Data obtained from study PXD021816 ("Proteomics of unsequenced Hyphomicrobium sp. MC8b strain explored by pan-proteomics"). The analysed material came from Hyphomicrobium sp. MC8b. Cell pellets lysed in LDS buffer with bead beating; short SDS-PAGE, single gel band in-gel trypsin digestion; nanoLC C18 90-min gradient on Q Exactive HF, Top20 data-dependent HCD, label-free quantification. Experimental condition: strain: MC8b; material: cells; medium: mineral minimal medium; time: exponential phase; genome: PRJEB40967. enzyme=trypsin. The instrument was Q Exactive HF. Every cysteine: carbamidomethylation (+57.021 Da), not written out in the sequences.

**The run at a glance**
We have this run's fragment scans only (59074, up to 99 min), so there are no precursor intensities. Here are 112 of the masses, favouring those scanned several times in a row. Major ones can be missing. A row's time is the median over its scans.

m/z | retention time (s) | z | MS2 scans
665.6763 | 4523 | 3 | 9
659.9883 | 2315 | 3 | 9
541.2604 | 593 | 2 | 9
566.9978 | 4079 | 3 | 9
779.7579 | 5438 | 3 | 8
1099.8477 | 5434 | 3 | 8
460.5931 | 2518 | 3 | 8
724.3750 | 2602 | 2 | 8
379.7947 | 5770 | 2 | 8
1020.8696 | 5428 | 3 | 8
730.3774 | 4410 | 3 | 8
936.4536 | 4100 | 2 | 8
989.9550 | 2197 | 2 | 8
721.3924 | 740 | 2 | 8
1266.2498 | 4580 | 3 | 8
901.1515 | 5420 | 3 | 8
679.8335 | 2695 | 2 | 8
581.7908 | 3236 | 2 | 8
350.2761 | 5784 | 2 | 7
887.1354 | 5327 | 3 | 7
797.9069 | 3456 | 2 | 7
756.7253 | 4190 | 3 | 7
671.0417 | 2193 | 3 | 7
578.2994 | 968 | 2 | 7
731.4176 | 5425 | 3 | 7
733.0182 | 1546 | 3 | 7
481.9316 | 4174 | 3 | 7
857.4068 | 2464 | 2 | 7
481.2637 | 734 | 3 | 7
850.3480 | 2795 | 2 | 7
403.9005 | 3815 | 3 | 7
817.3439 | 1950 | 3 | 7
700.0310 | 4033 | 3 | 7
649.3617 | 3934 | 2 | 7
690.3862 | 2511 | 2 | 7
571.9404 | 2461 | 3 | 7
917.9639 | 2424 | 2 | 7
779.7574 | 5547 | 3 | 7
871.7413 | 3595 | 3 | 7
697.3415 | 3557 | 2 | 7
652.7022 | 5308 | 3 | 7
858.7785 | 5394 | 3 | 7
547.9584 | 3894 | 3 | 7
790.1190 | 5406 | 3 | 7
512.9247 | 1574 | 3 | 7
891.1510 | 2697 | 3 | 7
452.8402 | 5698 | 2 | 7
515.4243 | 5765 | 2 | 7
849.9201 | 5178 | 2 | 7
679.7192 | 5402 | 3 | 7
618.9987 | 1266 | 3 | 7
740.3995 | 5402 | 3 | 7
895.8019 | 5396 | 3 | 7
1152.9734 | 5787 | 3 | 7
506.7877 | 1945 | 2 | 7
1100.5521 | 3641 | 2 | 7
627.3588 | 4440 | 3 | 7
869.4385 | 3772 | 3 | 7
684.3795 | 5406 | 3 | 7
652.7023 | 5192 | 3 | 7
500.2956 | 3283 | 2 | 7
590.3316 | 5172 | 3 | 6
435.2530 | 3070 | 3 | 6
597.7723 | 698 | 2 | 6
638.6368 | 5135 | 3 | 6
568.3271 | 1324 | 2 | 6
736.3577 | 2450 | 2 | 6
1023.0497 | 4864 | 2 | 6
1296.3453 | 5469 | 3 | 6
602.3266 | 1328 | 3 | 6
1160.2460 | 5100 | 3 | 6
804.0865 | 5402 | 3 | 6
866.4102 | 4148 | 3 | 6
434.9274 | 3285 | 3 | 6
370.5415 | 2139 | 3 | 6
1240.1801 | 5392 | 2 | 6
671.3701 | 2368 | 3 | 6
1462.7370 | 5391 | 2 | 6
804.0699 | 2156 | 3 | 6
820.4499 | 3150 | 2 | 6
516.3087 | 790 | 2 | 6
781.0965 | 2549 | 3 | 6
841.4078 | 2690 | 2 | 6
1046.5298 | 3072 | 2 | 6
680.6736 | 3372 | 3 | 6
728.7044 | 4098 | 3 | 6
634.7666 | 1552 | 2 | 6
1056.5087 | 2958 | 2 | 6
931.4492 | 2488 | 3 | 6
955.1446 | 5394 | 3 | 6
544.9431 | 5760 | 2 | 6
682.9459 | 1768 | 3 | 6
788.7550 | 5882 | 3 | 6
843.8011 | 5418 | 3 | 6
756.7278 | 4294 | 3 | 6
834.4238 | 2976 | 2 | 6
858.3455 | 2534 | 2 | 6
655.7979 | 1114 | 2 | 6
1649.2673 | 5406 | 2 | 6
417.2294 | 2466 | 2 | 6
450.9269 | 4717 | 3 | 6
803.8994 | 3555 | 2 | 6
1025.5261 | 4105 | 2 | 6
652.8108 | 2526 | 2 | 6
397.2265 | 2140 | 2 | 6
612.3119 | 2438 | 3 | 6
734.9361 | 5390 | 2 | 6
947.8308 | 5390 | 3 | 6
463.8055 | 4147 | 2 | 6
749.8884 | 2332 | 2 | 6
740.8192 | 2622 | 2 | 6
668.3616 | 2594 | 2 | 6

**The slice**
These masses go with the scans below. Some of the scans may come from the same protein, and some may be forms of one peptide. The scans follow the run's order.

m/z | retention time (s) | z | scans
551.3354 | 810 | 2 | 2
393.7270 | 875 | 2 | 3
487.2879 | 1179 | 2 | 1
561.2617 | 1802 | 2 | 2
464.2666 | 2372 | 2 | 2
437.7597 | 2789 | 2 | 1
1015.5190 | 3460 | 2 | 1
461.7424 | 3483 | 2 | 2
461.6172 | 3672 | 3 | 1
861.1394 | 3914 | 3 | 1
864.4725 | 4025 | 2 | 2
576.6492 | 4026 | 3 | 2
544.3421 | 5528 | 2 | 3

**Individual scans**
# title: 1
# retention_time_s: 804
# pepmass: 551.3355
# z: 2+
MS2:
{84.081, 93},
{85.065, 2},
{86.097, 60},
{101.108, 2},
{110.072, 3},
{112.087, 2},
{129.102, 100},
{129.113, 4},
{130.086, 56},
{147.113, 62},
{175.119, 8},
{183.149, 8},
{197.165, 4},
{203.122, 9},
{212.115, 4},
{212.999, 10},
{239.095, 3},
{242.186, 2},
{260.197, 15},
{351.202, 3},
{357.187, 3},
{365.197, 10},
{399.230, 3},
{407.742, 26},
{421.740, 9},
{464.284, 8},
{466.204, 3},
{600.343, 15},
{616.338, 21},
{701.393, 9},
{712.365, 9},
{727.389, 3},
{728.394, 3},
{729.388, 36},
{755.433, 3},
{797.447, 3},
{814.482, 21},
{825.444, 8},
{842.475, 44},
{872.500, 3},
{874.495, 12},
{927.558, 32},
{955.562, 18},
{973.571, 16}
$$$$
Call: KVTRDELLK (99%)
Source protein: Trigger factor (tig, A0A1I7NGF0, Hyphomicrobium facile)
Marked peaks: 84.08: immonium K-NH3 | 86.10: immonium L/I | 101.11: a1 | 112.09: immonium R-NH3 | 129.10: y1-H2O | 129.11: immonium R | 130.09: y1-NH3 | 147.11: y1 | 242.19: y2-H2O | 260.20: y2 | 365.20: b6++ | 421.74: b7++ | 600.34: b5 | 701.39: a6 | 712.37: b6-NH3 | 729.39: b6 | 755.43: y6-H2O | 814.48: a7 | 825.44: b7-NH3 | 842.48: b7 | 874.50: y7 | 927.56: a8 | 955.56: b8 | 973.57: y8

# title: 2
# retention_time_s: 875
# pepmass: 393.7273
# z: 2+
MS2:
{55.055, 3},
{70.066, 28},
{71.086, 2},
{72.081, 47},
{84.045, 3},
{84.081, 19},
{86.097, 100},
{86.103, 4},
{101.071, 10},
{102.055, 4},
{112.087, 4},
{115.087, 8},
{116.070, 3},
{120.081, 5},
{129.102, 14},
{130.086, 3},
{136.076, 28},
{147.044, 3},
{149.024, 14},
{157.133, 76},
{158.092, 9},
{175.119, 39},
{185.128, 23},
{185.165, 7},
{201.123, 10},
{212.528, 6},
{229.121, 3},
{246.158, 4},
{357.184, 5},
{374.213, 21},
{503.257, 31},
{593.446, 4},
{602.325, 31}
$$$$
Call: ALVEQAR (80%)
Source protein: Trigger factor (tig, A0A1I7NGF0, Hyphomicrobium facile), if the peptide is right
Marked peaks: 72.08: immonium V | 84.05: immonium E-H2O | 86.10: immonium L/I | 101.07: immonium Q | 102.06: immonium E | 112.09: immonium R-NH3 | 157.13: a2 | 158.09: y1-NH3 | 175.12: y1 | 185.13: b2 | 246.16: y2 | 357.18: y3-NH3 | 374.21: y3 | 503.26: y4 | 602.33: y5

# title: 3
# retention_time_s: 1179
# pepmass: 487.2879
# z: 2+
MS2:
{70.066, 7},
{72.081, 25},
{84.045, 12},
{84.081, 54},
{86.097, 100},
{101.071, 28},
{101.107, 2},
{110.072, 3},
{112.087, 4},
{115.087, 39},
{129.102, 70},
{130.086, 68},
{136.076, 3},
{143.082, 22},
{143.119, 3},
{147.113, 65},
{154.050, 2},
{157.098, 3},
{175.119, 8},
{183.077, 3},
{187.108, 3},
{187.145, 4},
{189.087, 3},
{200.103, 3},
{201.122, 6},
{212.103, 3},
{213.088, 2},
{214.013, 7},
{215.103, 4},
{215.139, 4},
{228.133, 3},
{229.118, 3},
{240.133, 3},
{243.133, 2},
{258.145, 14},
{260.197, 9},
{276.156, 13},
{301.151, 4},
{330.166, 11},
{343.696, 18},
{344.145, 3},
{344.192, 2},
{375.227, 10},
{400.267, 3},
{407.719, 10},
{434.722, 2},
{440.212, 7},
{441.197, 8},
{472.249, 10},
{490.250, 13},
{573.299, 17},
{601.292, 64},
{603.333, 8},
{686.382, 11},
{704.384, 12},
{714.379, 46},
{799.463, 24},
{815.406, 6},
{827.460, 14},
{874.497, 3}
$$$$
Relative to scan 1, the neutral mass is about 128.10 Da lighter. Recurring here: scan 1's y1, y2 and y7. Shifted by that mass, divided by the ion's charge: scan 1's b5 to 472.25 (b4 here), b6 to 601.29 (b5 here), b6++ to 301.15 (b5++ here), b7 to 714.38 (b6 here), b8 to 827.46 (b7 here).
Call: VTRDELLK (98%)
Source protein: Trigger factor (tig, A0A1I7NGF0, Hyphomicrobium facile)
Marked peaks: 72.08: immonium V | 84.05: immonium E-H2O | 84.08: immonium K-NH3 | 86.10: immonium L/I | 101.11: immonium K | 112.09: immonium R-NH3 | 129.10: y1-H2O | 130.09: y1-NH3 | 147.11: y1 | 201.12: b2 | 215.14: int EL-CO | 243.13: int EL | 260.20: y2 | 301.15: b5++ | 472.25: b4 | 573.30: a5 | 601.29: b5 | 686.38: a6 | 714.38: b6 | 799.46: a7 | 827.46: b7 | 874.50: y7

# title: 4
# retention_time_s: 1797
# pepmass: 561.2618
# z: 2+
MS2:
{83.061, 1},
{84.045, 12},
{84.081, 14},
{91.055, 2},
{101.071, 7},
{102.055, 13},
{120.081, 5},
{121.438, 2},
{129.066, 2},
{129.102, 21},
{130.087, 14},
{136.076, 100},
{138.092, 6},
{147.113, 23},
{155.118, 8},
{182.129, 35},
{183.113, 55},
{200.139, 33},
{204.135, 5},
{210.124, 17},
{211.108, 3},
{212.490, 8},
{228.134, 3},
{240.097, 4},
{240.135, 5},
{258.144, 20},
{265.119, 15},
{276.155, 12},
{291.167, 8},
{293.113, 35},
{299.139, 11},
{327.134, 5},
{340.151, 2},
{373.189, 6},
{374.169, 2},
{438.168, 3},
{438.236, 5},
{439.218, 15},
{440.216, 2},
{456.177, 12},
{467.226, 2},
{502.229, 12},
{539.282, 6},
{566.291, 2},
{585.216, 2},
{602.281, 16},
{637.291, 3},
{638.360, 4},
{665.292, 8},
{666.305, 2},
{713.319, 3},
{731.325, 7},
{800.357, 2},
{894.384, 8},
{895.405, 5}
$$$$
Call: QVYEYYEK (99%)
Source protein: Trigger factor (tig, A0A1I7NGF0, Hyphomicrobium facile)
Marked peaks: 84.05: immonium E-H2O | 84.08: immonium K-NH3 | 101.07: a1 | 102.06: immonium E | 129.10: y1-H2O | 130.09: y1-NH3 | 136.08: immonium Y | 147.11: y1 | 200.14: a2 | 210.12: b2-H2O | 211.11: b2-NH3 | 228.13: b2 | 258.14: y2-H2O | 265.12: int YE-CO | 276.16: y2 | 293.11: int YE | 299.14: int YY-CO | 327.13: int YY | 373.19: b3-H2O | 374.17: b3-NH3 | 438.17: int YEY-H2O | 439.22: y3 | 456.18: int YEY | 502.23: b4-H2O | 585.22: int EYYE | 602.28: y4 | 665.29: b5-H2O | 713.32: y5-H2O | 731.33: y5 | 894.38: y6

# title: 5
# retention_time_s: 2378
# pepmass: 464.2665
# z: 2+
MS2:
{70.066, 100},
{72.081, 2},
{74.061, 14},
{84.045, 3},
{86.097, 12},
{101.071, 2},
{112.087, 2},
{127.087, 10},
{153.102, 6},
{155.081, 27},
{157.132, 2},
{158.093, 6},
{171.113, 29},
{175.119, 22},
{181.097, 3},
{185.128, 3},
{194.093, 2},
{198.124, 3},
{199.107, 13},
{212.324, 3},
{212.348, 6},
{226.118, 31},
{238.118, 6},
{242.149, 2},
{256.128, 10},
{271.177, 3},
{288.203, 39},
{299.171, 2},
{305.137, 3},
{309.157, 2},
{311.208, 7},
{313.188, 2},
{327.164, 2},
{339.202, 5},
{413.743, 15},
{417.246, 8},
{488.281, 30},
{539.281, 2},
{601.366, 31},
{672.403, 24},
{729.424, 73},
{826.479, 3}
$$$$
Call: TPGALAELR (99%)
Source protein: Trigger factor (tig, A0A1I7NGF0, Hyphomicrobium facile)
Marked peaks: 70.07: immonium P | 74.06: a1 | 84.05: immonium E-H2O | 86.10: immonium L/I | 112.09: immonium R-NH3 | 127.09: int PG-CO | 155.08: int PG | 157.13: int AL-CO | 158.09: y1-NH3 | 171.11: a2 | 175.12: y1 | 181.10: b2-H2O | 185.13: int AL | 199.11: b2 | 226.12: int PGA | 238.12: b3-H2O | 242.15: int GAL | 256.13: b3 | 271.18: y2-NH3 | 288.20: y2 | 299.17: a4 | 309.16: b4-H2O | 313.19: int GALA | 327.16: b4 | 339.20: int PGAL | 413.74: y8++ | 417.25: y3 | 488.28: y4 | 539.28: int PGALAE | 601.37: y5 | 672.40: y6 | 729.42: y7 | 826.48: y8

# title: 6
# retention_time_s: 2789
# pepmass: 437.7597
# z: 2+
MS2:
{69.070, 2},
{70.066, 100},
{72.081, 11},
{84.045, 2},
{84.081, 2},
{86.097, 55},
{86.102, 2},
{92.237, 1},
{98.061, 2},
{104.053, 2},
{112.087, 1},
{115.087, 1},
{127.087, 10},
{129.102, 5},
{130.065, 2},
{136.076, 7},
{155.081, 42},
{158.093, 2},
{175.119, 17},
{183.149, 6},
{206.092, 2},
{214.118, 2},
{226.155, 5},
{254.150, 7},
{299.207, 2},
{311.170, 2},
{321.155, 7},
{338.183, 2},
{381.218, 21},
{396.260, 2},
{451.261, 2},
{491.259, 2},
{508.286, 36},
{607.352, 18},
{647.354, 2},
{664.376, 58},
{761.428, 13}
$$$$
Call: IPGVGLYR (99%)
Source protein: Agmatine deiminase (SAMN04488557_3333, A0A1I7NSZ7, Hyphomicrobium facile)
Marked peaks: 70.07: immonium P | 72.08: immonium V | 86.10: immonium L/I | 112.09: immonium R-NH3 | 127.09: int PG-CO | 136.08: immonium Y | 155.08: int PG | 158.09: y1-NH3 | 175.12: y1 | 183.15: a2 | 214.12: int GVG | 254.15: int PGV | 311.17: int PGVG | 321.16: y2-NH3 | 338.18: y2 | 381.22: y7++ | 451.26: y3 | 491.26: y4-NH3 | 508.29: y4 | 607.35: y5 | 647.35: y6-NH3 | 664.38: y6 | 761.43: y7

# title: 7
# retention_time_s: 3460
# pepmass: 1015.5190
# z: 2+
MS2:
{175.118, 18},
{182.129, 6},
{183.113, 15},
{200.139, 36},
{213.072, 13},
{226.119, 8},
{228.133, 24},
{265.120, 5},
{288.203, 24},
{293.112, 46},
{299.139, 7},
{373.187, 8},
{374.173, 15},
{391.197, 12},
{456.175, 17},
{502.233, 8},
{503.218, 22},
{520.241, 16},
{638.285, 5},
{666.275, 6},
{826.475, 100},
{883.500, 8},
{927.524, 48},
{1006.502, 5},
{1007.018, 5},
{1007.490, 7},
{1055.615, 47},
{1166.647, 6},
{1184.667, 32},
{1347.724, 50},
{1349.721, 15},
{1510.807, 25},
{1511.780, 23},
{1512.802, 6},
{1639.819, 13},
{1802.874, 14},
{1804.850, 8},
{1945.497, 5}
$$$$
Compared with scan 4, the neutral mass is about 908.51 Da heavier. Shared peaks include that scan's b2. Shifted by that mass: that scan's y1 to 1055.62 (y10 here), y2 to 1184.67 (y11 here), y3 to 1347.72 (y12 here), y4 to 1510.81 (y13 here), y5 to 1639.82 (y14 here).
Call: QVYEYYEKTPGALAELR (99%)
Source protein: Trigger factor (tig, A0A1I7NGF0, Hyphomicrobium facile)
Marked peaks: 175.12: y1 | 200.14: a2 | 226.12: int PGA | 228.13: b2 | 288.20: y2 | 293.11: int YE | 373.19: b3-H2O | 374.17: b3-NH3 | 391.20: b3 | 456.18: int YEY | 502.23: b4-H2O | 503.22: b4-NH3 | 520.24: b4 | 666.28: b5-NH3 | 826.48: y8 | 927.52: y9 | 1006.50: p-H2O++ | 1007.02: p-NH3++ | 1055.62: y10 | 1166.65: y11-H2O | 1184.67: y11 | 1347.72: y12 | 1510.81: y13 | 1639.82: y14 | 1802.87: y15

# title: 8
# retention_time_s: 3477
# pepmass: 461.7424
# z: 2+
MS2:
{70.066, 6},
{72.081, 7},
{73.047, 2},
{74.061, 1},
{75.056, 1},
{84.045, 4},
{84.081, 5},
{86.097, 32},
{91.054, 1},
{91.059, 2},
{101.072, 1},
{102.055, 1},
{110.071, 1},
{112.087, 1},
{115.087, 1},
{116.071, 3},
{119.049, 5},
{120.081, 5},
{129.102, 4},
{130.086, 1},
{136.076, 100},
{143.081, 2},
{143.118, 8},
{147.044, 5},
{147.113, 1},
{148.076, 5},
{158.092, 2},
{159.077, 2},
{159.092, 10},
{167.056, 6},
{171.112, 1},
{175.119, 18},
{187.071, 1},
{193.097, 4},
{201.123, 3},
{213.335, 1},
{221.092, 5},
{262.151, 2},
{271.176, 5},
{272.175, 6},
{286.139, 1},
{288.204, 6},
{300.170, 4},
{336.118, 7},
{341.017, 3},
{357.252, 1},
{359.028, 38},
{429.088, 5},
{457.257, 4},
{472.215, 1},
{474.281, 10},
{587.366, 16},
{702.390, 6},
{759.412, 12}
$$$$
Call: YGDIWLR (99%)
Source protein: Agmatine deiminase (SAMN04488557_3333, A0A1I7NSZ7, Hyphomicrobium facile)
Marked peaks: 86.10: immonium L/I | 112.09: immonium R-NH3 | 136.08: immonium Y | 158.09: y1-NH3 | 159.09: immonium W | 175.12: y1 | 193.10: a2 | 221.09: b2 | 271.18: y2-NH3 | 272.18: int IW-CO | 286.14: int GDI | 288.20: y2 | 300.17: int IW | 336.12: b3 | 457.26: y3-NH3 | 472.22: int GDIW | 474.28: y3 | 587.37: y4 | 702.39: y5 | 759.41: y6

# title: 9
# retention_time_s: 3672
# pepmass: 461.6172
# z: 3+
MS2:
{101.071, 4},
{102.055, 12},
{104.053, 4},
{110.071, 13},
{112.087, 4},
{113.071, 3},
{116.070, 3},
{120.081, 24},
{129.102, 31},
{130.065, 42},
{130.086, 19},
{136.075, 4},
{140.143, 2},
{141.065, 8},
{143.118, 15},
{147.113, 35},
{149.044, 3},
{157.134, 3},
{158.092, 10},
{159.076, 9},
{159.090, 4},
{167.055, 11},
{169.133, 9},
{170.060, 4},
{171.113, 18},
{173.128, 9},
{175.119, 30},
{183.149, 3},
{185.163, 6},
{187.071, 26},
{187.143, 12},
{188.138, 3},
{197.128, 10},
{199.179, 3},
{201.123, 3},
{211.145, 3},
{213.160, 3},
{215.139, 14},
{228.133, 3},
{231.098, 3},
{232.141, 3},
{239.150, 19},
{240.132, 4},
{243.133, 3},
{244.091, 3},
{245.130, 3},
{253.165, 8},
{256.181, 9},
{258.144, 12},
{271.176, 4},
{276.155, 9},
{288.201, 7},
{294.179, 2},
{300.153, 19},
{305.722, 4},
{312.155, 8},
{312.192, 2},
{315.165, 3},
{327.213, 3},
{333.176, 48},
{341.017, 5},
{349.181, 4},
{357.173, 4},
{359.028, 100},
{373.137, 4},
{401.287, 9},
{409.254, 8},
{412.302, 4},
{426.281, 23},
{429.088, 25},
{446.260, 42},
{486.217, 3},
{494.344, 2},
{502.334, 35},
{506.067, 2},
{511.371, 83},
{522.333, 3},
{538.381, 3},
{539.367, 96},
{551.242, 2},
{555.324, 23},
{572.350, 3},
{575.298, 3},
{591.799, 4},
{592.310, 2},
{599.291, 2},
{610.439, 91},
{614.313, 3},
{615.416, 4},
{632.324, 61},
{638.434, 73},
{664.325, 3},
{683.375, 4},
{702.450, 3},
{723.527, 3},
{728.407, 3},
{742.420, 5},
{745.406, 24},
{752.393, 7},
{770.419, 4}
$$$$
Call: VRLGLVIGEIGEK (99%)
Source protein: Trigger factor (tig, A0A1I7NGF0, Hyphomicrobium facile)
Marked peaks: 102.06: immonium E | 112.09: immonium R-NH3 | 120.08: b2-NH3++ | 129.10: y1-H2O | 130.09: y1-NH3 | 147.11: y1 | 239.15: b2-NH3 | 258.14: y2-H2O | 276.16: y2 | 300.15: int IGE | 315.17: y3-H2O | 327.21: int RLG | 333.18: y3 | 357.17: int GEIG | 409.25: b4-NH3 | 426.28: b4 | 446.26: y4 | 511.37: a5 | 522.33: b5-NH3 | 539.37: b5 | 575.30: y5 | 610.44: a6 | 614.31: y6-H2O | 632.32: y6 | 638.43: b6 | 745.41: y7

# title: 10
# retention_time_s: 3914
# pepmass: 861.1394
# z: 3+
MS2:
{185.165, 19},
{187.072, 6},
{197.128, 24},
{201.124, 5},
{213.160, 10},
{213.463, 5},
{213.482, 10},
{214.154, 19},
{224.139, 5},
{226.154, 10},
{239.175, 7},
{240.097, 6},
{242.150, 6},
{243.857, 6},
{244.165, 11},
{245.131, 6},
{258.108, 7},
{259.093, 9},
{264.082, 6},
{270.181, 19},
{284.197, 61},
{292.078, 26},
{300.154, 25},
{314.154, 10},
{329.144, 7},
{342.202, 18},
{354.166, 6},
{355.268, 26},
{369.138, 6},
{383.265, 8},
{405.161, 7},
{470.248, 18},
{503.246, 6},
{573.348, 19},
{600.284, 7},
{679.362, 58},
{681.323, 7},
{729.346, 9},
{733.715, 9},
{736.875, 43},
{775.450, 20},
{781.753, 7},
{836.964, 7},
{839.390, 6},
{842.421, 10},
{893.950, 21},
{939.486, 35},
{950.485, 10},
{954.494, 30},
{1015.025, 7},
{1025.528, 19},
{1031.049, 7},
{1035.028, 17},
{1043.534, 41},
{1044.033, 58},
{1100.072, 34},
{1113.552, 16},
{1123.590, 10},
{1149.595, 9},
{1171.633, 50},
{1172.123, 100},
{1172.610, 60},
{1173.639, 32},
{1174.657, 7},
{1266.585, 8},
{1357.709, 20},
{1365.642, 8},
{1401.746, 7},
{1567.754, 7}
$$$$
Call: LGLVIGEIGEKNNLT[Formyl]VSQDELRR (20%); else LGLVIGEIGEKNNLTVS[Formyl]QDELRR (15%)
The fragments leave the site open.
Source protein: Trigger factor (tig, A0A1I7NGF0, Hyphomicrobium facile), if the peptide is right
Marked peaks for the leading candidate: 270.18: int GLV | 284.20: b3 | 300.15: int IGE | 342.20: int LT[Formyl]V | 355.27: a4 | 383.27: b4 | 573.35: y4 | 736.88: y12++ | 893.95: y15++ | 950.49: y16++ | 1015.03: y17++ | 1035.03: y18-NH3++ | 1043.53: y18++ | 1044.03: y18++ 13C | 1100.07: y19++ | 1113.55: y9-H2O | 1149.60: y20++

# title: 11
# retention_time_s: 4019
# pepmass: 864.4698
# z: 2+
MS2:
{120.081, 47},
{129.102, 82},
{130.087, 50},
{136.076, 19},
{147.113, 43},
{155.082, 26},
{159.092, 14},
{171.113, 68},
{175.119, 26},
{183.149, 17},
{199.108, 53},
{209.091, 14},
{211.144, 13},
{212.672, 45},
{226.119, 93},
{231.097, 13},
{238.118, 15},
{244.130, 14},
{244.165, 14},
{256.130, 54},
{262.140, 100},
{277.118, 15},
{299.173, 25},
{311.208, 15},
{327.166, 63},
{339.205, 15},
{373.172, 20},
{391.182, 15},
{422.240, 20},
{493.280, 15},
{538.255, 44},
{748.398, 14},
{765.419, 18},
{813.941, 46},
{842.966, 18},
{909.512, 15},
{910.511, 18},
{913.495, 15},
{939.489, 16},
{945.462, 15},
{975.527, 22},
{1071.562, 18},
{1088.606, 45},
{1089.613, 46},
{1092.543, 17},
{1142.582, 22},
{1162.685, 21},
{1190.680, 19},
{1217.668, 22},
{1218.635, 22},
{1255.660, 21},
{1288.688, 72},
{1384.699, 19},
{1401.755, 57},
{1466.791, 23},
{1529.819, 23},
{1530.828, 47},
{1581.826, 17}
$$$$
Against scan 5, this peptide measures about 800.41 Da heavier. The peaks in common include that scan's b2, b3 and b4. Shifted by that mass: scan 5's y1 to 975.53 (y8 here), y2 to 1088.61 (y9 here), y3 to 1217.67 (y10 here), y4 to 1288.69 (y11 here), y5 to 1401.76 (y12 here).
Call: TPGALAELRAPIFEDK (99%)
Source protein: Trigger factor (tig, A0A1I7NGF0, Hyphomicrobium facile)
Marked peaks: 120.08: immonium F | 129.10: y1-H2O | 130.09: y1-NH3 | 147.11: y1 | 155.08: int PG | 171.11: a2 | 183.15: int PI-CO | 199.11: b2 | 211.14: int PI | 226.12: int PGA | 238.12: b3-H2O | 244.13: y2-H2O | 256.13: b3 | 262.14: y2 | 277.12: int FE | 299.17: a4 | 327.17: b4 | 339.21: int PGAL | 373.17: y3-H2O | 391.18: y3 | 422.24: b5-H2O | 493.28: b6-H2O | 538.26: y4 | 748.40: y6 | 765.42: y14++ | 813.94: y15++ | 909.51: b9 | 975.53: y8 | 1088.61: y9 | 1089.61: y9 13C | 1190.68: b12 | 1217.67: y10 | 1288.69: y11 | 1401.76: y12 | 1466.79: b14 | 1529.82: y14 | 1581.83: b15

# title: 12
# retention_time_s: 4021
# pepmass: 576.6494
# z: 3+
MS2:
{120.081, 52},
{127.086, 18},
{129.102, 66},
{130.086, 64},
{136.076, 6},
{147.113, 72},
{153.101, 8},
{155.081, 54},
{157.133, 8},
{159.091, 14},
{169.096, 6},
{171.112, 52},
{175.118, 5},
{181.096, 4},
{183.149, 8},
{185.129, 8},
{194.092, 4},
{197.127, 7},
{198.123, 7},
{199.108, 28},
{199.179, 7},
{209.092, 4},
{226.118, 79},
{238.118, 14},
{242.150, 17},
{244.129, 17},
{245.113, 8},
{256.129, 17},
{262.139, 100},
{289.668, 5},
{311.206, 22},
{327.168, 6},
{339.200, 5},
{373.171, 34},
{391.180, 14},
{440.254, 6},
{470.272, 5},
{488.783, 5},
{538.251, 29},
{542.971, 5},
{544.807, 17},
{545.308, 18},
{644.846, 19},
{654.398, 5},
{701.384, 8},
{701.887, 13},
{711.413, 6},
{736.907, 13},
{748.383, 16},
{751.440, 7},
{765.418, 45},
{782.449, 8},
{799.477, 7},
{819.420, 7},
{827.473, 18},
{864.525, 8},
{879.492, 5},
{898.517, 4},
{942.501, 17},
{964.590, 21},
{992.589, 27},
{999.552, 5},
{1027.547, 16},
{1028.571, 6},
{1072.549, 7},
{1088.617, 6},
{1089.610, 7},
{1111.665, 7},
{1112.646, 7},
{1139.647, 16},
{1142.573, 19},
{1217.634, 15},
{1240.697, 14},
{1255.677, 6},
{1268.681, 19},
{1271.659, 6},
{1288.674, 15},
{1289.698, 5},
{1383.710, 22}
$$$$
The same neutral mass as scan 11, in a different charge state and at about the same time. The peaks in common include that scan's y1, y2, y3, y4, y6, y9, y11 and y14++.
Call: TPGALAELRAPIFEDK (99%)
Source protein: Trigger factor (tig, A0A1I7NGF0, Hyphomicrobium facile)
Marked peaks: 120.08: immonium F | 127.09: int PG-CO | 129.10: y1-H2O | 130.09: y1-NH3 | 147.11: y1 | 155.08: int PG | 157.13: int AL-CO | 169.10: int AP | 171.11: a2 | 181.10: b2-H2O | 185.13: int AL | 199.11: b2 | 226.12: int PGA | 238.12: b3-H2O | 242.15: int GAL | 244.13: y2-H2O | 245.11: y2-NH3 | 256.13: b3 | 262.14: y2 | 327.17: b4 | 339.20: int PGAL | 373.17: y3-H2O | 391.18: y3 | 440.25: b5 | 470.27: int AELR | 538.25: y4 | 544.81: y9++ | 545.31: y9++ 13C | 644.85: y11++ | 701.38: y12++ | 701.89: y12++ 13C | 736.91: y13++ | 748.38: y6 | 765.42: y14++ | 819.42: y7 | 1088.62: y9 | 1217.63: y10 | 1271.66: y11-NH3 | 1288.67: y11

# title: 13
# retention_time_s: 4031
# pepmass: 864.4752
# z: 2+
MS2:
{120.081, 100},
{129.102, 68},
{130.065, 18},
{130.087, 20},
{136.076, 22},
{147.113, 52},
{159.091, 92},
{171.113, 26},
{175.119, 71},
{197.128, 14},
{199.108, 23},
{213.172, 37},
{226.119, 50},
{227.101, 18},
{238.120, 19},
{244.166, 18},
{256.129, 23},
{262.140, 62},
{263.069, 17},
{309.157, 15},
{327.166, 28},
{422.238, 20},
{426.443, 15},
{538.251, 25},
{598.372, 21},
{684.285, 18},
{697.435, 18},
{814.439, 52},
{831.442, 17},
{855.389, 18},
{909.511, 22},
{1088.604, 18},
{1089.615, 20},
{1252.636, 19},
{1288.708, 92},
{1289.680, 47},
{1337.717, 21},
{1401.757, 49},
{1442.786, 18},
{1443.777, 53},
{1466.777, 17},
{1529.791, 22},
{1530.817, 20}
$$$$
Same neutral mass as scan 12, at another charge and at about the same time. The peaks in common include that scan's b2, b3, b4, y1, y2, y4 and y9.
Call: TPGALAELRAPIFEDK (90%)
Source protein: Trigger factor (tig, A0A1I7NGF0, Hyphomicrobium facile)
Marked peaks: 120.08: immonium F | 129.10: y1-H2O | 130.09: y1-NH3 | 147.11: y1 | 171.11: a2 | 199.11: b2 | 226.12: int PGA | 238.12: b3-H2O | 256.13: b3 | 262.14: y2 | 309.16: b4-H2O | 327.17: b4 | 422.24: b5-H2O | 538.25: y4 | 909.51: b9 | 1088.60: y9 | 1089.62: y9 13C | 1288.71: y11 | 1401.76: y12

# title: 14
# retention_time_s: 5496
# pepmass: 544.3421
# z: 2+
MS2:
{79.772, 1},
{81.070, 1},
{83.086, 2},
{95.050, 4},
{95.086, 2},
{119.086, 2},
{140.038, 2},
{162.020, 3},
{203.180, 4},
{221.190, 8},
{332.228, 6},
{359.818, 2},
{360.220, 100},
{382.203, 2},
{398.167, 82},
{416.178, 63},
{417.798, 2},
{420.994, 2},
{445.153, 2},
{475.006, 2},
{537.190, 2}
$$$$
Call: no reliable match

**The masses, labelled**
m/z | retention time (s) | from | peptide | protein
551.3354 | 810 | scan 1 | KVTRDELLK | tig
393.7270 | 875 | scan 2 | ALVEQAR (uncertain) | tig, if the peptide is right
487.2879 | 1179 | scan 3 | VTRDELLK | tig
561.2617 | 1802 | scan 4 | QVYEYYEK | tig
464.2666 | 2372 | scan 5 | TPGALAELR | tig
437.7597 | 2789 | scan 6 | IPGVGLYR | Agmatine deiminase (A0A1I7NSZ7)
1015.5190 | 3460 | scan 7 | QVYEYYEKTPGALAELR | tig
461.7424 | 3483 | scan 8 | YGDIWLR | Agmatine deiminase (A0A1I7NSZ7)
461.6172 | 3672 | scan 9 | VRLGLVIGEIGEK | tig
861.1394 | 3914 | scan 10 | LGLVIGEIGEKNNLT[Formyl]VSQDELRR (only a guess) | tig, if the peptide is right
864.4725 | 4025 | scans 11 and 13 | TPGALAELRAPIFEDK | tig
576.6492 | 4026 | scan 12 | TPGALAELRAPIFEDK | tig
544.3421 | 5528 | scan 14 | no label | -

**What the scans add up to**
- Scans 1, 3, 4, 5, 7, 9, 11, 12 and 13: 7 peptides of Trigger factor (tig, A0A1I7NGF0, Hyphomicrobium facile). These scans cover residues 359-371, 398-421 and 436-444 of its 452 residues. Scans 2 and 10 may belong here too.
- Scans 6 and 8: 2 peptides of Agmatine deiminase (SAMN04488557_3333, A0A1I7NSZ7, Hyphomicrobium facile). These scans cover residues 86-92 and 259-266 of its 341 residues.